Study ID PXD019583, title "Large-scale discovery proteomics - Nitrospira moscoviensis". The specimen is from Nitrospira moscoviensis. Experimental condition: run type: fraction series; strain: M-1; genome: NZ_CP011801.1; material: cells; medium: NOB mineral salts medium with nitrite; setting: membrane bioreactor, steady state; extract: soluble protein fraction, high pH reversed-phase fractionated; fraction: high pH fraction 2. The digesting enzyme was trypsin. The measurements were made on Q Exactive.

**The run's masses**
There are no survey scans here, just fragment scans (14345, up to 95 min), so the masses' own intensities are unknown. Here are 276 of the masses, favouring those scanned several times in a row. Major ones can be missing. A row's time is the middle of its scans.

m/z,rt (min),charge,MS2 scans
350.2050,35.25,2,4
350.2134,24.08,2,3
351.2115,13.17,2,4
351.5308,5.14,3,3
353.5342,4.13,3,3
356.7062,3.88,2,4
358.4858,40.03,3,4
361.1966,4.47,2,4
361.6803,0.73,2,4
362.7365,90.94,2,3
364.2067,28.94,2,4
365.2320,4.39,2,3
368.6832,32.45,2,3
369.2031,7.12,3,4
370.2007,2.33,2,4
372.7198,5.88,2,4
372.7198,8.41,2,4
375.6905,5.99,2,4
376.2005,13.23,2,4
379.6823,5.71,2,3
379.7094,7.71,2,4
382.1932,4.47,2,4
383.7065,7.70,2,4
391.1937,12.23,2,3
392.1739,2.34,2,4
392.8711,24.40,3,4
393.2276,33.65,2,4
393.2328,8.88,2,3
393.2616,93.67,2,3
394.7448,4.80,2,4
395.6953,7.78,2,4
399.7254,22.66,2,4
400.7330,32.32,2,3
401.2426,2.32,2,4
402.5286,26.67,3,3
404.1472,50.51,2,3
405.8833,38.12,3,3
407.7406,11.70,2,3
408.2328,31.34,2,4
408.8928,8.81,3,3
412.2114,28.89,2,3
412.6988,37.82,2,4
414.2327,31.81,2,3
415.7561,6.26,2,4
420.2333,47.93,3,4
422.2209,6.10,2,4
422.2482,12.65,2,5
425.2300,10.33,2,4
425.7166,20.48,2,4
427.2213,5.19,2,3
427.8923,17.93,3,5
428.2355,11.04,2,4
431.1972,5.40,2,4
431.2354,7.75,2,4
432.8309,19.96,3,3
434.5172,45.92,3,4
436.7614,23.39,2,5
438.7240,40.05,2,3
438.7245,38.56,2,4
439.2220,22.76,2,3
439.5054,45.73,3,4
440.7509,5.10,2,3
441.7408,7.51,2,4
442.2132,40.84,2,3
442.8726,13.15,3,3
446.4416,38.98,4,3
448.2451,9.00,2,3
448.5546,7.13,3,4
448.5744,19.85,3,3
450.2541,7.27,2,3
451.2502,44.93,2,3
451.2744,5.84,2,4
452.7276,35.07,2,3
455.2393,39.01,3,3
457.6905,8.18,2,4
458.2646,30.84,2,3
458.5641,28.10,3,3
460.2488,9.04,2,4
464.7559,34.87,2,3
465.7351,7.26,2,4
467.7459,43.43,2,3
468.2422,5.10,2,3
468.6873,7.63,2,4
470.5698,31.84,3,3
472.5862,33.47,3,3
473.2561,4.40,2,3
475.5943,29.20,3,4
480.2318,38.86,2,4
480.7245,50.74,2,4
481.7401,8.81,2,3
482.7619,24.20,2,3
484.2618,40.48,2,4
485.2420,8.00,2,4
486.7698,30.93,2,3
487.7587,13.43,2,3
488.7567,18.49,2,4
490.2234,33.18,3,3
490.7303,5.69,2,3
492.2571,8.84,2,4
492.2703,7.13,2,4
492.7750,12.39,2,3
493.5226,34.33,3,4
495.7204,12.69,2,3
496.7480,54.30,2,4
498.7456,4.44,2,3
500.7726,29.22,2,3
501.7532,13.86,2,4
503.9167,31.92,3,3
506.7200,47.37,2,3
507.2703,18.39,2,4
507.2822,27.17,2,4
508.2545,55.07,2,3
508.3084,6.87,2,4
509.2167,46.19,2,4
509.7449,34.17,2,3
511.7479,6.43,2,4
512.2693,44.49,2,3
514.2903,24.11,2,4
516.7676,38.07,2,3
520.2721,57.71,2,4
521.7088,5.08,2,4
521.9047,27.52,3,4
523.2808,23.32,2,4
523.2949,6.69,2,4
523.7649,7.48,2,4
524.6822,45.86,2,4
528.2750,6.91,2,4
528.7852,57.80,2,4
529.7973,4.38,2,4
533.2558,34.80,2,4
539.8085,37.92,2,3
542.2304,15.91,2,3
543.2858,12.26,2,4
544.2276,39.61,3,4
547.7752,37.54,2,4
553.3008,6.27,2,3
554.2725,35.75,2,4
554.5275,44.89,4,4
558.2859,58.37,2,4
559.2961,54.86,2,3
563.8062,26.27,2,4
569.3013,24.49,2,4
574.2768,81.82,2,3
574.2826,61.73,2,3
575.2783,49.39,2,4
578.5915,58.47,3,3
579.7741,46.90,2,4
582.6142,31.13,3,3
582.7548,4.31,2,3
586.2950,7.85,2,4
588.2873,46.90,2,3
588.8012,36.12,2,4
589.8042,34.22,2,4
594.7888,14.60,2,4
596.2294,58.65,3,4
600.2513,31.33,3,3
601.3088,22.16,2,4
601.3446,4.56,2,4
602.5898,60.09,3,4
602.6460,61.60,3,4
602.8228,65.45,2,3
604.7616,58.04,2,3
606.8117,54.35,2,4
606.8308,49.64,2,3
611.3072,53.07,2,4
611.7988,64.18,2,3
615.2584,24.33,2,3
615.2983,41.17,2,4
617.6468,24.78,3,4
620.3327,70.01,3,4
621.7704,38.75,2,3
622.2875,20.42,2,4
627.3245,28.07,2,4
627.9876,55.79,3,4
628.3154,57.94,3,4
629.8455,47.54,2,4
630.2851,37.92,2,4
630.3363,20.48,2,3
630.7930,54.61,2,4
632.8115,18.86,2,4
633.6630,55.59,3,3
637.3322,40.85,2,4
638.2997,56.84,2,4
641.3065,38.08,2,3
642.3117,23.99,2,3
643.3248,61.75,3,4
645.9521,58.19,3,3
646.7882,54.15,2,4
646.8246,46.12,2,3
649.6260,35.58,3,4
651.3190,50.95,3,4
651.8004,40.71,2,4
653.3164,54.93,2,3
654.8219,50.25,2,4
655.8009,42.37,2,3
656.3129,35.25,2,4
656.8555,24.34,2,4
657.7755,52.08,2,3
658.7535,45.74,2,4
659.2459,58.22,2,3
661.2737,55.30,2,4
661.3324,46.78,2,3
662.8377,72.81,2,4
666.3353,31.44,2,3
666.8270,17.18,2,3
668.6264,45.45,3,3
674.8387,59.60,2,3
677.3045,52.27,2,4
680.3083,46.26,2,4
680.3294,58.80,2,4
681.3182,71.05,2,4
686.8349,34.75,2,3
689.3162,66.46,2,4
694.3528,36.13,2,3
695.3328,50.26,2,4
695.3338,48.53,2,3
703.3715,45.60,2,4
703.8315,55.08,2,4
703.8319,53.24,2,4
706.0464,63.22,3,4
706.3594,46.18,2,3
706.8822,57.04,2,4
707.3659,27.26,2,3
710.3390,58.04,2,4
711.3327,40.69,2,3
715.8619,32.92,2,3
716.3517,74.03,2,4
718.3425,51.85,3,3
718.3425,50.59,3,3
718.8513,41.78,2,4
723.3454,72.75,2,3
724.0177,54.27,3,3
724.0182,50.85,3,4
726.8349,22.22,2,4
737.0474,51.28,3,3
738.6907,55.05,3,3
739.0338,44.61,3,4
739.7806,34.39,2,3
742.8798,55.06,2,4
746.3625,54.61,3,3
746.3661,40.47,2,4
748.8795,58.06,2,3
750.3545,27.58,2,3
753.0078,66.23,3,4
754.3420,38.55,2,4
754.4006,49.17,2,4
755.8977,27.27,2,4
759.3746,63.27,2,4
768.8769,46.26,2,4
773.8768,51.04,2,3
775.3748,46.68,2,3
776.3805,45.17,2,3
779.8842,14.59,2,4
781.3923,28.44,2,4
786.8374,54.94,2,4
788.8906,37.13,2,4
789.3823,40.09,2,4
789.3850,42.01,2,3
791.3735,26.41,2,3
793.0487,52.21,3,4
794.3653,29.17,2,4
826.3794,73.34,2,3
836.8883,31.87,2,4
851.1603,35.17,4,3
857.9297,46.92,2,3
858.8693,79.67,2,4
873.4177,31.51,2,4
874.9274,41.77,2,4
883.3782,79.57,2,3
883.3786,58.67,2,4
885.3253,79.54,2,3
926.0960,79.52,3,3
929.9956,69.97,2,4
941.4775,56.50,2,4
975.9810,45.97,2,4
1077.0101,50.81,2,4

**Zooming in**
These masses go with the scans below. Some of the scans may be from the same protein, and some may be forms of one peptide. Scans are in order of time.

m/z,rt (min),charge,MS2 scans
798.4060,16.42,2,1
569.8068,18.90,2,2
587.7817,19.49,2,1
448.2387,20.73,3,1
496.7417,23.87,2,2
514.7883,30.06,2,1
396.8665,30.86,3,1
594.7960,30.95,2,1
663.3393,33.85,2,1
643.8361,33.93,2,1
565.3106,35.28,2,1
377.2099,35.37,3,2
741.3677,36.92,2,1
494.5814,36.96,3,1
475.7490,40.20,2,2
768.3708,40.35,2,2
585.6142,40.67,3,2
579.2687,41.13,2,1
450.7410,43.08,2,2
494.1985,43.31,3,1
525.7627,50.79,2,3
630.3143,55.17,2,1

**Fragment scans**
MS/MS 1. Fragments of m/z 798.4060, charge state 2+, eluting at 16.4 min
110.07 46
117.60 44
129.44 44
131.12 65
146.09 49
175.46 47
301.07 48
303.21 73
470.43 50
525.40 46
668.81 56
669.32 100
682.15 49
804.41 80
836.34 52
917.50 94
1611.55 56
First choice: LQQDGHIEVTGDRK
Certainty: toss-up, 60%
Other contenders: none
Peaks accounted for: 669.32 -> y12-17^2+, 917.50 -> y8, 804.41 -> y7, 303.21 -> y2, 110.07 -> imm H

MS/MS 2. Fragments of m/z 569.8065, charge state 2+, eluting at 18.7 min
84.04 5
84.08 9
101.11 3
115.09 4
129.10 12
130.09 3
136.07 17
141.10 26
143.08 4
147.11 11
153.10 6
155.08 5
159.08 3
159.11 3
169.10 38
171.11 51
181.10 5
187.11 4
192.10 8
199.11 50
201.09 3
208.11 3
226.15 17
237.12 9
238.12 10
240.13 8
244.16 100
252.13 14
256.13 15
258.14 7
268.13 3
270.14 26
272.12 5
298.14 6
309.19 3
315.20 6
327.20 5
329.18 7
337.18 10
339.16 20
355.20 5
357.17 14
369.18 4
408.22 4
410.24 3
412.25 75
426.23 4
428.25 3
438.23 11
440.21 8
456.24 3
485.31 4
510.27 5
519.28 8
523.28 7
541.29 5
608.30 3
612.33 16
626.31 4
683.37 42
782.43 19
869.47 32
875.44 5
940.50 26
First choice: TPASVAAEPAPK
Certainty: near certain, 99%
Other contenders: none
Peaks accounted for: 244.16 -> y2, 412.25 -> y4, 171.11 -> a2, 199.11 -> b2, 683.37 -> y7, 169.10 -> internal-PA, 869.47 -> y9, 940.50 -> y10, 141.10 -> internal-PA-28, 270.14 -> b3, 339.16 -> b4-18, 782.43 -> y8, 226.15 -> y2-18, 612.33 -> y6, 256.13 -> internal-PAS, 357.17 -> b4, 252.13 -> b3-18, 129.10 -> y1-18, 147.11 -> y1, 438.23 -> b5-18, 238.12 -> internal-PAS-18, 84.08 -> imm K-17, 240.13 -> internal-ASV-18, 519.28 -> y11^2+, 329.18 -> a4, 523.28 -> y5-18, 258.14 -> internal-ASV, 315.20 -> y3, 298.14 -> internal-AEP, 355.20 -> internal-PASV, 541.29 -> y5, 272.12 -> internal-AAE, 510.27 -> y11-18^2+, 84.04 -> imm E-18, 181.10 -> b2-18, 369.18 -> internal-AAEP, 187.11 -> internal-SV, 426.23 -> y9-18^2+, 143.08 -> internal-AA, 115.09 -> internal-AA-28, 428.25 -> a5, 201.09 -> internal-AE, 130.09 -> y1-17, 159.11 -> internal-SV-28, 159.08 -> internal-AS, 101.11 -> imm K, 456.24 -> b5

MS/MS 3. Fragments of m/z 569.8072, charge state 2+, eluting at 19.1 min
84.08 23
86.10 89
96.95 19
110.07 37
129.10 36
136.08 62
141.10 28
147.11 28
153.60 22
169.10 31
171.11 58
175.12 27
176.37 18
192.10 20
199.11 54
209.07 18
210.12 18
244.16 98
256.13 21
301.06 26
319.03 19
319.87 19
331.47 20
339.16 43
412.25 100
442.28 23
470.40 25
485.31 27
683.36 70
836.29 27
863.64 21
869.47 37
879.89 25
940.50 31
The same precursor as scan 2 and at about the same time. Recurring here: that scan's b2, y1, y2, y4, y7, y9 and y10.
First choice: TPASVAAEPAPK
Certainty: near certain, 99%
Other contenders: none
Peaks accounted for: 412.25 -> y4, 244.16 -> y2, 683.36 -> y7, 171.11 -> a2, 199.11 -> b2, 339.16 -> b4-18, 869.47 -> y9, 129.10 -> y1-18, 169.10 -> internal-PA, 940.50 -> y10, 147.11 -> y1, 141.10 -> internal-PA-28, 84.08 -> imm K-17, 256.13 -> internal-PAS

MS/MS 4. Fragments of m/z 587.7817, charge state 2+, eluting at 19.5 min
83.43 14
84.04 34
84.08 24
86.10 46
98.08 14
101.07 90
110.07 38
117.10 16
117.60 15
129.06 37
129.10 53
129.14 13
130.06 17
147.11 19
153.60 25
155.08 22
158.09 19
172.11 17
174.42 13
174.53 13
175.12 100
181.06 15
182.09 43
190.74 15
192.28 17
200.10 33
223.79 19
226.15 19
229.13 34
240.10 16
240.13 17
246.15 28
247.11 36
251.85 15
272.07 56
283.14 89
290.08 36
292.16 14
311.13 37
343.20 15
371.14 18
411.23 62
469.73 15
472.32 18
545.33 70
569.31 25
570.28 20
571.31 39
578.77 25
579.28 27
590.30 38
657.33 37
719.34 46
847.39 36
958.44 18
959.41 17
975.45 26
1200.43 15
First choice: QAQQESAWAR
Certainty: near certain, 99%
Other contenders: none
Peaks accounted for: 175.12 -> y1, 101.07 -> a1, 719.34 -> y6, 182.09 -> b2-18, 590.30 -> y5, 311.13 -> b3-17, 847.39 -> y7, 84.04 -> imm E-18, 229.13 -> y2-17, 200.10 -> b2, 246.15 -> y2, 579.28 -> precursor-17^2+, 975.45 -> y8, 578.77 -> precursor-18^2+, 158.09 -> y1-17, 958.44 -> y8-17, 172.11 -> a2

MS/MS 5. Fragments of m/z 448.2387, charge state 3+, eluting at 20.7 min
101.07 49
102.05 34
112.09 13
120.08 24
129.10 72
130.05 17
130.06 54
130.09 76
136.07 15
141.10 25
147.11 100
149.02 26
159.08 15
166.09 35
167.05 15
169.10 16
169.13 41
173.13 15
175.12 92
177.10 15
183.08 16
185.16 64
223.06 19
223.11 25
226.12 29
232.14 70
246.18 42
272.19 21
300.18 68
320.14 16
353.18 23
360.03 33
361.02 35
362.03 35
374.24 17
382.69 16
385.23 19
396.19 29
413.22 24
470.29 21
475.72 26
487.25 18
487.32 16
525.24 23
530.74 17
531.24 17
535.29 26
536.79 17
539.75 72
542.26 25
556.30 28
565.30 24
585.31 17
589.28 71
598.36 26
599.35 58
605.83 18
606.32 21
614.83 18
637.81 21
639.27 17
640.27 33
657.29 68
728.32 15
First choice: QRGAEDAQQLVK
Certainty: near certain, 99%
Other contenders: none
Peaks accounted for: 147.11 -> y1, 130.09 -> y1-17, 129.10 -> y1-18, 657.29 -> b6, 101.07 -> a1, 246.18 -> y2, 102.05 -> imm E, 640.27 -> b6-17, 396.19 -> b4-17, 598.36 -> y5-17, 542.26 -> b5, 413.22 -> b4, 525.24 -> b5-17, 470.29 -> y4-17, 385.23 -> a4, 639.27 -> b6-18, 487.32 -> y4, 320.14 -> b6-18^2+, 728.32 -> b7, 112.09 -> imm R-17

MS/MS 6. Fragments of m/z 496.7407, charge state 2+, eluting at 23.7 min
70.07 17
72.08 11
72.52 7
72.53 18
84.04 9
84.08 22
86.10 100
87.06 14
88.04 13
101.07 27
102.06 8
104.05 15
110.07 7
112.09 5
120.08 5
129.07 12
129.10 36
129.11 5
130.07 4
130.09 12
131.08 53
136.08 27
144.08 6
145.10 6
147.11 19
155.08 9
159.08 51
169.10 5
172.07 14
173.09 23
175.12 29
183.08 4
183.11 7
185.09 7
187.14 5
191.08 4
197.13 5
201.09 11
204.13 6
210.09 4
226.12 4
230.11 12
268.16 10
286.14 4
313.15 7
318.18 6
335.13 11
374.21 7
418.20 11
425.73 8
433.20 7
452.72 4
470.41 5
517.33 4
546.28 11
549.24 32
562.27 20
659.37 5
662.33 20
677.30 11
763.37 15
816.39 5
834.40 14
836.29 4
First choice: SAATLMNER
Certainty: near certain, 99%
Other contenders: none
Peaks accounted for: 86.10 -> imm L/I, 131.08 -> a2, 159.08 -> b2, 549.24 -> y4, 175.12 -> y1, 173.09 -> internal-AT, 662.33 -> y5, 104.05 -> imm M, 763.37 -> y6, 834.40 -> y7, 87.06 -> imm N, 230.11 -> b3, 418.20 -> y3, 155.08 -> internal-AT-18, 84.04 -> imm E-18, 102.06 -> imm E, 313.15 -> b4-18, 145.10 -> internal-AT-28, 112.09 -> imm R-17

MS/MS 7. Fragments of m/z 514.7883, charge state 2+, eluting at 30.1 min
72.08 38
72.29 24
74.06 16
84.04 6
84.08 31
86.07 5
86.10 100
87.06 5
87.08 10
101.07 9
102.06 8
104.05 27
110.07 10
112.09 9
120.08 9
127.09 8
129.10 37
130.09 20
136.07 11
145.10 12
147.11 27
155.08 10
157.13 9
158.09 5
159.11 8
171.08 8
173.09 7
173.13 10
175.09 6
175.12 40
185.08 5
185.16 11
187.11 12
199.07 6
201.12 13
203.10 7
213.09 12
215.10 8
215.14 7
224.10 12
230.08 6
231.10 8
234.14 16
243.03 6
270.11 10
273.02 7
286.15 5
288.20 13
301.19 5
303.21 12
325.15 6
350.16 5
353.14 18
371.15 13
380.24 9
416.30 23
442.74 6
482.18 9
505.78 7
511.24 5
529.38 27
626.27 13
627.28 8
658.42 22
First choice: [Gln->pyro-Glu]-QSATEIIRK
Certainty: near certain, 99%
Other contenders: none
Peaks accounted for: 86.10 -> imm L/I, 129.10 -> y1-18, 84.08 -> imm K-17, 529.38 -> y4, 147.11 -> y1, 416.30 -> y3, 658.42 -> y5, 130.09 -> y1-17, 353.14 -> b4-18, 74.06 -> imm T, 371.15 -> b4, 303.21 -> y2, 270.11 -> b3, 482.18 -> b5-18, 101.07 -> imm Q, 112.09 -> imm R-17, 380.24 -> y6^2+, 171.08 -> a2, 102.06 -> imm E, 505.78 -> precursor-18^2+, 199.07 -> b2, 84.04 -> a1

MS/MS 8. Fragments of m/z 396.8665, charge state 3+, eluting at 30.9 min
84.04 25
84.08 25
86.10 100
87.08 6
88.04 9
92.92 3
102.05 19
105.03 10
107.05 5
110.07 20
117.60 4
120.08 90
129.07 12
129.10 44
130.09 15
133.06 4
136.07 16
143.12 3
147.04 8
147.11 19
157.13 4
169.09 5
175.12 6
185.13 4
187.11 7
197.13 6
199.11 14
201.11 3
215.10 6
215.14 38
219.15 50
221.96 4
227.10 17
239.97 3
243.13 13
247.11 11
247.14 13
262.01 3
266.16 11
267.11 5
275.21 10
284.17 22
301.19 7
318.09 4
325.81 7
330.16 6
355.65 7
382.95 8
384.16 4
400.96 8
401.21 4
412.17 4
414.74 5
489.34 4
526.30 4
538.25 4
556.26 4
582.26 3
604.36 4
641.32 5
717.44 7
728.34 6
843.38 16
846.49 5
First choice: VFVDSDLEHK
Certainty: near certain, 99%
Other contenders: none
Peaks accounted for: 86.10 -> imm L/I, 120.08 -> imm F, 219.15 -> a2, 129.10 -> y1-18, 215.14 -> internal-LE-28, 84.04 -> imm E-18, 84.08 -> imm K-17, 284.17 -> y2, 110.07 -> imm H, 102.05 -> imm E, 147.11 -> y1, 843.38 -> y7, 130.09 -> y1-17, 247.14 -> b2, 243.13 -> internal-LE, 266.16 -> y2-18, 88.04 -> imm D, 187.11 -> internal-VD-28, 215.10 -> internal-VD, 641.32 -> y5, 267.11 -> internal-EH, 526.30 -> y4, 318.09 -> internal-DSD

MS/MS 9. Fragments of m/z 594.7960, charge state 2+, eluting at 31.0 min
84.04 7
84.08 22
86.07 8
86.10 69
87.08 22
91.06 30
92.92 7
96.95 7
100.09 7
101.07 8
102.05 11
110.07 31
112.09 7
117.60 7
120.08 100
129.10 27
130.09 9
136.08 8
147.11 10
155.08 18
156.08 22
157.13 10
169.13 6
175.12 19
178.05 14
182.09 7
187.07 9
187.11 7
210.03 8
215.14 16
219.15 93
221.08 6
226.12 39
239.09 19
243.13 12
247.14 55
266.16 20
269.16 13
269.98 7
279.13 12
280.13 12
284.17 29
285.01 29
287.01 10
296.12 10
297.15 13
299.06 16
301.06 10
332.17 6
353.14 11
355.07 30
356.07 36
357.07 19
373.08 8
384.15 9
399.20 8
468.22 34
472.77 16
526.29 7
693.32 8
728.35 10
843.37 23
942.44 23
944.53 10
Same neutral mass as scan 8, in a different charge state and at about the same time. Recurring here: that scan's b2, y1, y2, y4 and y7.
First choice: VFVDSDLEHK
Certainty: near certain, 99%
Other contenders: none
Peaks accounted for: 120.08 -> imm F, 219.15 -> a2, 86.10 -> imm L/I, 247.14 -> b2, 110.07 -> imm H, 284.17 -> y2, 129.10 -> y1-18, 843.37 -> y7, 942.44 -> y8, 84.08 -> imm K-17, 266.16 -> y2-18, 102.05 -> imm E, 147.11 -> y1, 728.35 -> y6, 130.09 -> y1-17, 84.04 -> imm E-18, 526.29 -> y4

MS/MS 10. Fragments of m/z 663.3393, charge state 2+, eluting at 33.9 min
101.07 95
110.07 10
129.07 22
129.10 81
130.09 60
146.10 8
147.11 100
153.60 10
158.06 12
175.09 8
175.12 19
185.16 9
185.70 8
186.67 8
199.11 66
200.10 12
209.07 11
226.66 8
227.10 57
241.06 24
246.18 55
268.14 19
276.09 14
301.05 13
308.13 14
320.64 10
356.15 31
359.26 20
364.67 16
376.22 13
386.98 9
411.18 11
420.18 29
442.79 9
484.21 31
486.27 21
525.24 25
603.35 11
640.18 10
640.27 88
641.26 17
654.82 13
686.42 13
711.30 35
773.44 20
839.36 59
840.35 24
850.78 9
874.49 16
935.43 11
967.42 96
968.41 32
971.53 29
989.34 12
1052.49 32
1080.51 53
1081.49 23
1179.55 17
Relative to scan 5, the neutral mass is about 17.03 Da lighter. Shared peaks include that scan's y1 and y2. Moved by the same mass: scan 5's b5 to 525.24, b6 to 640.27, b7 to 711.30.
First choice: [Gln->pyro-Glu]-QRGAEDAQQLVK
Certainty: near certain, 99%
Other contenders: none
Peaks accounted for: 147.11 -> y1, 967.42 -> b9, 101.07 -> imm Q, 640.27 -> b6, 129.10 -> y1-18, 130.09 -> y1-17, 839.36 -> b8, 246.18 -> y2, 1080.51 -> b10, 711.30 -> b7, 484.21 -> b9^2+, 356.15 -> b7^2+, 420.18 -> b8^2+, 525.24 -> b5, 129.07 -> internal-GA, 359.26 -> y3, 268.14 -> b2, 1179.55 -> b11, 308.13 -> b3-17, 654.82 -> precursor-17^2+, 686.42 -> y6, 200.10 -> internal-AQ, 411.18 -> b8-18^2+, 320.64 -> b6^2+

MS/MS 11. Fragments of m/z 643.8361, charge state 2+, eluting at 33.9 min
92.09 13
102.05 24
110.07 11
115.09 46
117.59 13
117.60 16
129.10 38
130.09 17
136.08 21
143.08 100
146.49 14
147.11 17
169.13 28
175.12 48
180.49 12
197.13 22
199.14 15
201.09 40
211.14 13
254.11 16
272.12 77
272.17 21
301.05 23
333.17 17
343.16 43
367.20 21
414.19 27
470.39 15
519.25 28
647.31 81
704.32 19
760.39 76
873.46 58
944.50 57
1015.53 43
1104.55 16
First choice: AAEAALLQSQER
Certainty: near certain, 99%
Other contenders: none
Peaks accounted for: 143.08 -> b2, 647.31 -> y5, 272.12 -> b3, 760.39 -> y6, 873.46 -> y7, 944.50 -> y8, 175.12 -> y1, 115.09 -> a2, 343.16 -> b4, 1015.53 -> y9, 201.09 -> internal-AE, 519.25 -> y4, 414.19 -> b5, 102.05 -> imm E, 254.11 -> b3-18

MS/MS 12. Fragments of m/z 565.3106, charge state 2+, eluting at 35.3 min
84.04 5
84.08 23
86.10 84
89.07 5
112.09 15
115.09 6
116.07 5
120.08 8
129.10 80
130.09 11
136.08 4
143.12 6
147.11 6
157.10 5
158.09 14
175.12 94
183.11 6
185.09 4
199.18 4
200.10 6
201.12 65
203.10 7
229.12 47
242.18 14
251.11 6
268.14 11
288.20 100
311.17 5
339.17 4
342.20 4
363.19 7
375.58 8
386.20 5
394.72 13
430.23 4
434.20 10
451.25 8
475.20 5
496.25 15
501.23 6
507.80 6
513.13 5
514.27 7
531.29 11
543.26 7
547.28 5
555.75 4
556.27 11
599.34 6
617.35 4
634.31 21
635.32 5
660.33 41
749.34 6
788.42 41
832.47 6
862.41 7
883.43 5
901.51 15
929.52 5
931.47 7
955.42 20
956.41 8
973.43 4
First choice: DLLKEQDLR
Certainty: near certain, 99%
Other contenders: none
Peaks accounted for: 288.20 -> y2, 175.12 -> y1, 86.10 -> imm L/I, 201.12 -> a2, 229.12 -> b2, 660.33 -> y5, 788.42 -> y6, 84.08 -> imm K-17, 112.09 -> imm R-17, 901.51 -> y7, 242.18 -> internal-LK, 158.09 -> y1-17, 394.72 -> y6^2+, 531.29 -> y4, 451.25 -> y7^2+, 501.23 -> internal-KEQD, 599.34 -> b5, 507.80 -> y8^2+, 84.04 -> imm E-18, 386.20 -> y3-17, 342.20 -> b3

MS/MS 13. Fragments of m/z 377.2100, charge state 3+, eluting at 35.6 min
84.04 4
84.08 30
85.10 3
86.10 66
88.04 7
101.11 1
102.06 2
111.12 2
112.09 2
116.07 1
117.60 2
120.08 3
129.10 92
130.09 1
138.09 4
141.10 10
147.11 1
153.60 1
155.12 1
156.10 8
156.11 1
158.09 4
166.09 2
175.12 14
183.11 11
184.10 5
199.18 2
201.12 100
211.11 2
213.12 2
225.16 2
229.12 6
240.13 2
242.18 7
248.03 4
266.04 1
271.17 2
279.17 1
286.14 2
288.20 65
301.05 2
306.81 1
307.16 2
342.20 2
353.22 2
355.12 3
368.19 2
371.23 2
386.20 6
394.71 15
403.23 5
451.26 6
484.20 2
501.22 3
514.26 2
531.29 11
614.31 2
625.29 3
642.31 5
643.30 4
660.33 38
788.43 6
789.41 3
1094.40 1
Same neutral mass as scan 12, in a different charge state and at about the same time. Shared peaks include scan 12's b3, y1, y2, y4, y5, y6, y6^2+ and y7^2+.
First choice: DLLKEQDLR
Certainty: near certain, 99%
Other contenders: none
Peaks accounted for: 201.12 -> a2, 86.10 -> imm L/I, 288.20 -> y2, 660.33 -> y5, 84.08 -> imm K-17, 394.71 -> y6^2+, 175.12 -> y1, 531.29 -> y4, 88.04 -> a1, 242.18 -> internal-LK, 386.20 -> y3-17, 229.12 -> b2, 788.43 -> y6, 451.26 -> y7^2+, 403.23 -> y3, 642.31 -> y5-18, 84.04 -> imm E-18, 158.09 -> y1-17, 643.30 -> y5-17, 501.22 -> internal-KEQD, 271.17 -> y2-17, 514.26 -> y4-17, 112.09 -> imm R-17, 371.23 -> internal-LKE, 211.11 -> b2-18, 102.06 -> imm E, 342.20 -> b3, 353.22 -> internal-LKE-18, 101.11 -> imm K

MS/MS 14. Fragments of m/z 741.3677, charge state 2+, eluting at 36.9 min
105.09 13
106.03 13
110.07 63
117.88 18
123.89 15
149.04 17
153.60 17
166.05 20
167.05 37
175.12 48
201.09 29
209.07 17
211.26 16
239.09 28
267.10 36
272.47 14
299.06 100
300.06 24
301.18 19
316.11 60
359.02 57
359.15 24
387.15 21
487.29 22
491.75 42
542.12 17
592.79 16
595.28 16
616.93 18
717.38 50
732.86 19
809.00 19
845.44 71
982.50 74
First choice: AEDALHQTEAQLR
Certainty: near certain, 99%
Other contenders: none
Peaks accounted for: 982.50 -> y8, 845.44 -> y7, 110.07 -> imm H, 316.11 -> b3, 717.38 -> y6, 175.12 -> y1, 491.75 -> y8^2+, 201.09 -> b2, 359.15 -> a4, 487.29 -> y4, 387.15 -> b4, 732.86 -> precursor-17^2+

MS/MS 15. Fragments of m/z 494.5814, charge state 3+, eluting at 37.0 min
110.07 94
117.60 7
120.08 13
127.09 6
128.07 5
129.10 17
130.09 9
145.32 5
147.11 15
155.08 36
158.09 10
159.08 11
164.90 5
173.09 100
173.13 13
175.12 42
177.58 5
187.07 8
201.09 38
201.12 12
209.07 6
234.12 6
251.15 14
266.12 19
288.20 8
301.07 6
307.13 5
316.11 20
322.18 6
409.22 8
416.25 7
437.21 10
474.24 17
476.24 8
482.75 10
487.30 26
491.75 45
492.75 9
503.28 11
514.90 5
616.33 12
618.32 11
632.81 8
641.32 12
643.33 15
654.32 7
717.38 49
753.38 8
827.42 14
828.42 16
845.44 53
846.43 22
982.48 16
Same neutral mass as scan 14, at another charge and at about the same time. Recurring here: scan 14's b2, b3, y1, y4, y6, y7 and y8^2+.
First choice: AEDALHQTEAQLR
Certainty: near certain, 99%
Other contenders: none
Peaks accounted for: 173.09 -> a2, 110.07 -> imm H, 845.44 -> y7, 717.38 -> y6, 491.75 -> y8^2+, 175.12 -> y1, 201.09 -> b2, 487.30 -> y4, 316.11 -> b3, 266.12 -> internal-HQ, 828.42 -> y7-17, 827.42 -> y7-18, 251.15 -> internal-LH, 641.32 -> y11^2+, 616.33 -> y5, 159.08 -> internal-DA-28, 482.75 -> y8-18^2+, 158.09 -> y1-17, 437.21 -> internal-DALH, 288.20 -> y2, 187.07 -> internal-DA, 632.81 -> y11-17^2+, 654.32 -> b12^2+, 322.18 -> internal-ALH

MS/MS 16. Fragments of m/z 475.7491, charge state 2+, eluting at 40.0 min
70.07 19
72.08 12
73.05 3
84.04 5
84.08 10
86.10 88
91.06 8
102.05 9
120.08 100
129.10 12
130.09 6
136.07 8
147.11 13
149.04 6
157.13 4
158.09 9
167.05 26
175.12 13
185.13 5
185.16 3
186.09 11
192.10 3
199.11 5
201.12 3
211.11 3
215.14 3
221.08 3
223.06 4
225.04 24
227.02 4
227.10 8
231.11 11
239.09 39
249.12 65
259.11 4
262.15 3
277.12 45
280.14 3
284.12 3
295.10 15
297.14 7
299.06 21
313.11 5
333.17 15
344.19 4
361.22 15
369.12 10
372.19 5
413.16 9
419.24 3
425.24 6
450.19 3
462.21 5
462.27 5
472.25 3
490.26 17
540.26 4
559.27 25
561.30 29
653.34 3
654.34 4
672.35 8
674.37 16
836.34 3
First choice: EFLAEVSR
Certainty: near certain, 99%
Other contenders: none
Peaks accounted for: 120.08 -> imm F, 86.10 -> imm L/I, 249.12 -> a2, 277.12 -> b2, 561.30 -> y5, 490.26 -> y4, 674.37 -> y6, 361.22 -> y3, 175.12 -> y1, 72.08 -> imm V, 158.09 -> y1-17, 102.05 -> a1, 84.04 -> imm E-18, 372.19 -> b3-18, 185.13 -> internal-LA, 344.19 -> y3-17, 259.11 -> b2-18, 157.13 -> internal-LA-28, 262.15 -> y2, 472.25 -> y4-18

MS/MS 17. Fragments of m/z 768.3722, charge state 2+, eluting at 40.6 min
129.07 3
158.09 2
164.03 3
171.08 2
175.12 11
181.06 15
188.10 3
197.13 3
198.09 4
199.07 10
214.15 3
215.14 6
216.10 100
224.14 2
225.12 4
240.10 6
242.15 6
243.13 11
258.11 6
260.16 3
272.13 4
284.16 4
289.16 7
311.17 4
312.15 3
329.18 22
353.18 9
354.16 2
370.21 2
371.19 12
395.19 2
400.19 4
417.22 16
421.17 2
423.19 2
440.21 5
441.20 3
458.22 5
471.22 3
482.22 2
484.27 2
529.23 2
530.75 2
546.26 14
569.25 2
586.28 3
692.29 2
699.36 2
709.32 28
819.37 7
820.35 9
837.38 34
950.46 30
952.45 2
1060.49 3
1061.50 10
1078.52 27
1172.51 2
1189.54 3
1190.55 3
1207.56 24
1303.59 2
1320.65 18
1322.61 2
First choice: SQLEQLQYEQNR
Certainty: near certain, 99%
Other contenders: none
Peaks accounted for: 216.10 -> b2, 837.38 -> y6, 950.46 -> y7, 709.32 -> y5, 1078.52 -> y8, 1207.56 -> y9, 329.18 -> b3, 1320.65 -> y10, 417.22 -> y3, 546.26 -> y4, 371.19 -> internal-QLE, 243.13 -> internal-LE, 175.12 -> y1, 1061.50 -> y8-17, 199.07 -> b2-17, 353.18 -> internal-QLE-18, 820.35 -> y6-17, 289.16 -> y2, 819.37 -> y6-18, 242.15 -> internal-QL, 240.10 -> internal-EQ-18, 215.14 -> internal-LE-28, 258.11 -> internal-EQ, 440.21 -> b4-18, 458.22 -> b4, 225.12 -> internal-LE-18, 311.17 -> b3-18, 400.19 -> y3-17, 198.09 -> b2-18, 272.13 -> y2-17, 188.10 -> a2, 1190.55 -> y9-18 13C, 312.15 -> b3-17, 214.15 -> internal-QL-28, 1189.54 -> y9-18, 586.28 -> b5, 441.20 -> b4-17, 484.27 -> internal-LEQL, 692.29 -> y5-17, 569.25 -> b5-17, 370.21 -> internal-QLQ, 529.23 -> y4-17, 530.75 -> y8-18^2+, 158.09 -> y1-17, 421.17 -> internal-QYE

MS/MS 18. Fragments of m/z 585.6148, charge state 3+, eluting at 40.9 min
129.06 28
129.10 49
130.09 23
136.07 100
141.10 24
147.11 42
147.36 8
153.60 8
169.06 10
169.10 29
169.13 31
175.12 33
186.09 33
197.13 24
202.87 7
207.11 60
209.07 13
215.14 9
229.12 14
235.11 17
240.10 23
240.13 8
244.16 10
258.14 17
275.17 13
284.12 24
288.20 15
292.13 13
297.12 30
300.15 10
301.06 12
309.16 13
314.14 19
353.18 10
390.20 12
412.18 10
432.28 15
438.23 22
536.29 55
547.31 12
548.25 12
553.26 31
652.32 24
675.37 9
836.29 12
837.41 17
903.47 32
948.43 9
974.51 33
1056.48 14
First choice: AYGQQIEQGQVDYQK
Certainty: near certain, 99%
Other contenders: none
Peaks accounted for: 136.07 -> imm Y, 207.11 -> a2, 129.10 -> y1-18, 147.11 -> y1, 553.26 -> y4, 652.32 -> y5, 130.09 -> y1-17, 438.23 -> y3, 314.14 -> internal-GQQ, 258.14 -> y2-17, 235.11 -> b2, 837.41 -> y7, 292.13 -> b3, 275.17 -> y2, 548.25 -> b5, 948.43 -> y8-17
Another precursor seems to contribute: VPADLQDVSVK (2+), giving 197.13 -> b2, 432.28 -> y4, 547.31 -> y5, 903.47 -> y8, 974.51 -> y9

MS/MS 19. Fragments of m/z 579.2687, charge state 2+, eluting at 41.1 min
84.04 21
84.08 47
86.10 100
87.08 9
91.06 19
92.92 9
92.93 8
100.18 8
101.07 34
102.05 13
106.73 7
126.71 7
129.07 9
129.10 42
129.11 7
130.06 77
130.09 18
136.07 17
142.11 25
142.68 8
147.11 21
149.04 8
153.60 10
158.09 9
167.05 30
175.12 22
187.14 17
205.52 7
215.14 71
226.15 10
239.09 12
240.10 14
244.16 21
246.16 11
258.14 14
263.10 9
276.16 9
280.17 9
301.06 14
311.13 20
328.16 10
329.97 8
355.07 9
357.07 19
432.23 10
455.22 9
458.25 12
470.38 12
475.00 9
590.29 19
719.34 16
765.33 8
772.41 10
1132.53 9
Against scan 4, the neutral mass is about 17.03 Da lighter. Recurring here: scan 4's y1, y2, y5 and y6.
First choice: [Gln->pyro-Glu]-QAQQESAWAR
Certainty: very likely, 90%
Other contenders: none
Peaks accounted for: 101.07 -> imm Q, 175.12 -> y1, 84.04 -> a1, 311.13 -> b3, 590.29 -> y5, 719.34 -> y6, 102.05 -> imm E, 246.16 -> y2, 432.23 -> y3, 158.09 -> y1-17

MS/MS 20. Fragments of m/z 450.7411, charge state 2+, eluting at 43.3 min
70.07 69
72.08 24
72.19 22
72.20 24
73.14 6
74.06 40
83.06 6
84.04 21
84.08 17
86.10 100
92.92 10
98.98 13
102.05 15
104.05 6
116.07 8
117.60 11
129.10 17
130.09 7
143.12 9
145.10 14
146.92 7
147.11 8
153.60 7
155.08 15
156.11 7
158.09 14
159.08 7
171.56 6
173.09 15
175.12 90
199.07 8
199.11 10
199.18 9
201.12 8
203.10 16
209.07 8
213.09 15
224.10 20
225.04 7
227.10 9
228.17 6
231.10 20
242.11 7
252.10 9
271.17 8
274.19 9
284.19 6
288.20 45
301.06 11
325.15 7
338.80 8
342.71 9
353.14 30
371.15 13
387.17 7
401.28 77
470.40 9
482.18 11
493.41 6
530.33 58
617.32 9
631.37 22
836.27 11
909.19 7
Against scan 7, this peptide measures about 128.09 Da lighter. Recurring here: that scan's b2 and b4. Moved by the same mass: scan 7's y2 to 175.12 (y1 here), y3 to 288.20 (y2 here), y4 to 401.28 (y3 here), y5 to 530.33 (y4 here).
First choice: [Gln->pyro-Glu]-QSATEIIR
Certainty: near certain, 99%
Other contenders: none
Peaks accounted for: 86.10 -> imm L/I, 175.12 -> y1, 401.28 -> y3, 530.33 -> y4, 288.20 -> y2, 74.06 -> imm T, 353.14 -> b4-18, 631.37 -> y5, 84.04 -> a1, 231.10 -> internal-TE, 203.10 -> internal-TE-28, 173.09 -> internal-AT, 102.05 -> imm E, 213.09 -> internal-TE-18, 155.08 -> internal-AT-18, 145.10 -> internal-AT-28, 158.09 -> y1-17, 371.15 -> b4, 482.18 -> b5-18, 342.71 -> y6-18^2+, 252.10 -> b3-18, 199.07 -> b2, 271.17 -> y2-17, 159.08 -> internal-SA, 242.11 -> a3

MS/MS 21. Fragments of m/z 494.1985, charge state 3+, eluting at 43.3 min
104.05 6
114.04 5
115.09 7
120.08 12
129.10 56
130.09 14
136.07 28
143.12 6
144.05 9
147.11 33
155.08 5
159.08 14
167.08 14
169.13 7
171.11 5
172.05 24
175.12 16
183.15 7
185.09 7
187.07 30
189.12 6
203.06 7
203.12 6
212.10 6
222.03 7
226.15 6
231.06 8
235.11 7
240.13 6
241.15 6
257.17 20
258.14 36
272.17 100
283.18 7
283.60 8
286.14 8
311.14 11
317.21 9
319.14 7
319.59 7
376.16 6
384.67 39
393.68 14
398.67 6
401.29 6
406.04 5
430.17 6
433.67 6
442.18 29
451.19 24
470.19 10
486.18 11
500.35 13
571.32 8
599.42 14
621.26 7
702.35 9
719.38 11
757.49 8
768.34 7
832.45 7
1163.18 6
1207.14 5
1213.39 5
First choice: no peptide assigned

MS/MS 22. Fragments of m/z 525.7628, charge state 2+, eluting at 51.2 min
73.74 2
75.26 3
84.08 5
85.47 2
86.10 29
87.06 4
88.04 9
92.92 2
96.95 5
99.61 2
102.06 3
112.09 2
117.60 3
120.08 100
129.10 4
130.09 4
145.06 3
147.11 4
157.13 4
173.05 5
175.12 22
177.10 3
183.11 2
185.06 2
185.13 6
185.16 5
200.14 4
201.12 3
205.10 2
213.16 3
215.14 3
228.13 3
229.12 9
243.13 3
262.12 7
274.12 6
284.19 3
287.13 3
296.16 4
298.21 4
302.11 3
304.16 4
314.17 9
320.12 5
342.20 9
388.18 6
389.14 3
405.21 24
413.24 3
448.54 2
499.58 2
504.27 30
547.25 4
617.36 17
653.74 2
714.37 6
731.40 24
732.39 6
First choice: DGFNLVTER
Certainty: near certain, 99%
Other contenders: none
Peaks accounted for: 120.08 -> imm F, 504.27 -> y4, 86.10 -> imm L/I, 405.21 -> y3, 731.40 -> y6, 175.12 -> y1, 617.36 -> y5, 88.04 -> a1, 262.12 -> internal-FN, 388.18 -> y3-17, 714.37 -> y6-17, 173.05 -> b2, 185.16 -> internal-LV-28, 320.12 -> b3, 200.14 -> internal-NL-28, 87.06 -> imm N, 304.16 -> y2, 547.25 -> b5, 145.06 -> a2, 228.13 -> internal-NL, 287.13 -> y2-17, 213.16 -> internal-LV, 102.06 -> imm E, 177.10 -> internal-GF-28, 201.12 -> internal-VT, 112.09 -> imm R-17, 183.11 -> internal-VT-18, 205.10 -> internal-GF

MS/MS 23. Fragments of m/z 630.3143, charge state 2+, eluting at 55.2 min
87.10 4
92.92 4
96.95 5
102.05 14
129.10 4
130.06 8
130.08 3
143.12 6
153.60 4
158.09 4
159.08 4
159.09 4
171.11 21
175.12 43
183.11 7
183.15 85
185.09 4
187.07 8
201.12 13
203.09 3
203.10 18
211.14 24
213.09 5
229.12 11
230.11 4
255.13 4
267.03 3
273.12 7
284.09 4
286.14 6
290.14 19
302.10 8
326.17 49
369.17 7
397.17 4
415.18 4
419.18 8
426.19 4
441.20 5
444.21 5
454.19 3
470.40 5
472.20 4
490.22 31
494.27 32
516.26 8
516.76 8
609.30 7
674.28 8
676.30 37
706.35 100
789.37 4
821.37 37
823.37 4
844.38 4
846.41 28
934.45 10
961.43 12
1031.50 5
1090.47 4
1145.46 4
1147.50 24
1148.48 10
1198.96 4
First choice: LDPIDPDGVYR
Certainty: near certain, 99%
Other contenders: none
Peaks accounted for: 706.35 -> y6, 326.17 -> b3, 175.12 -> y1, 821.37 -> y7, 494.27 -> y4, 201.12 -> a2, 229.12 -> b2, 934.45 -> y8, 516.76 -> y9^2+ 13C, 516.26 -> y9^2+, 609.30 -> y5, 369.17 -> internal-PDGV, 441.20 -> internal-DPID, 1031.50 -> y9, 158.09 -> y1-17, 823.37 -> b8
Another precursor seems to contribute: IGEDGLWAEDR (2+), giving 171.11 -> b2, 290.14 -> y2, 415.18 -> b4, 419.18 -> y3, 490.22 -> y4, 676.30 -> y5, 846.41 -> y7, 961.43 -> y8, 1090.47 -> y9, 1147.50 -> y10

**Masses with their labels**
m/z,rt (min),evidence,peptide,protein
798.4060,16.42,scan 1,LQQDGHIEVTGDRK (uncertain),"DUF507 domain-containing protein (A0A0K2GA85), if the peptide is right"
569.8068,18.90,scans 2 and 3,TPASVAAEPAPK,Regulator of SigK (A0A0K2GD38)
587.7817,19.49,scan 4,QAQQESAWAR,histidine kinase (A0A0K2GHM6)
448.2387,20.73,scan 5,QRGAEDAQQLVK,Putative RsbT co-antagonist protein rsbRA (A0A0K2GE18)
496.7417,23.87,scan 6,SAATLMNER,putA
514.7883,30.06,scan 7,[Gln->pyro-Glu]-QSATEIIRK,HEAT repeat domain-containing protein (A0A0K2GJ17)
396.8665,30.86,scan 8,VFVDSDLEHK,histidine kinase (A0A0K2GHM6)
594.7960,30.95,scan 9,VFVDSDLEHK,histidine kinase (A0A0K2GHM6)
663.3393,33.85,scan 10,[Gln->pyro-Glu]-QRGAEDAQQLVK,Putative RsbT co-antagonist protein rsbRA (A0A0K2GE18)
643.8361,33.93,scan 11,AAEAALLQSQER,histidine kinase (A0A0K2GHM6)
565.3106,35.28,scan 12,DLLKEQDLR,Putative RsbT co-antagonist protein rsbRA (A0A0K2GE18)
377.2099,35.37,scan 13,DLLKEQDLR,Putative RsbT co-antagonist protein rsbRA (A0A0K2GE18)
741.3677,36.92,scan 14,AEDALHQTEAQLR,histidine kinase (A0A0K2GHM6)
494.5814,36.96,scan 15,AEDALHQTEAQLR,histidine kinase (A0A0K2GHM6)
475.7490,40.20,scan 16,EFLAEVSR,Putative RsbT co-antagonist protein rsbRA (A0A0K2GE18)
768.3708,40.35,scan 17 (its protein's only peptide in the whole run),SQLEQLQYEQNR,Uncharacterized protein (A0A0K2GF28) (rests on one peptide)
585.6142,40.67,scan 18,AYGQQIEQGQVDYQK,DUF507 domain-containing protein (A0A0K2GA85)
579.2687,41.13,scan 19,[Gln->pyro-Glu]-QAQQESAWAR,histidine kinase (A0A0K2GHM6)
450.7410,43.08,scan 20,[Gln->pyro-Glu]-QSATEIIR,HEAT repeat domain-containing protein (A0A0K2GJ17)
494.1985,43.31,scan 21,no label,-
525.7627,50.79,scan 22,DGFNLVTER,HEAT repeat domain-containing protein (A0A0K2GJ17)
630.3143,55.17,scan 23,LDPIDPDGVYR,putA

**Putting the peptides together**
- Scans 4, 8, 9, 11, 14, 15 and 19: 4 peptides of histidine kinase (NITMOv2_4074, A0A0K2GHM6). These scans cover residues 222-231, 334-355 and 642-654 of its 1034 residues.
- Scans 5, 10, 12, 13 and 16: 3 peptides of Putative RsbT co-antagonist protein rsbRA (NITMOv2_2687, A0A0K2GE18). These scans cover residues 35-43, 73-80 and 109-120 of its 284 residues.
- Scans 6 and 23: 2 peptides of Bifunctional protein PutA (putA, A0A0K2GCA8). These scans cover residues 224-234 and 580-588 of its 999 residues.
- Scans 7, 20 and 22: 3 peptides of HEAT repeat domain-containing protein (NITMOv2_4495, A0A0K2GJ17). These scans cover residues 21-29 and 178-186 of its 235 residues.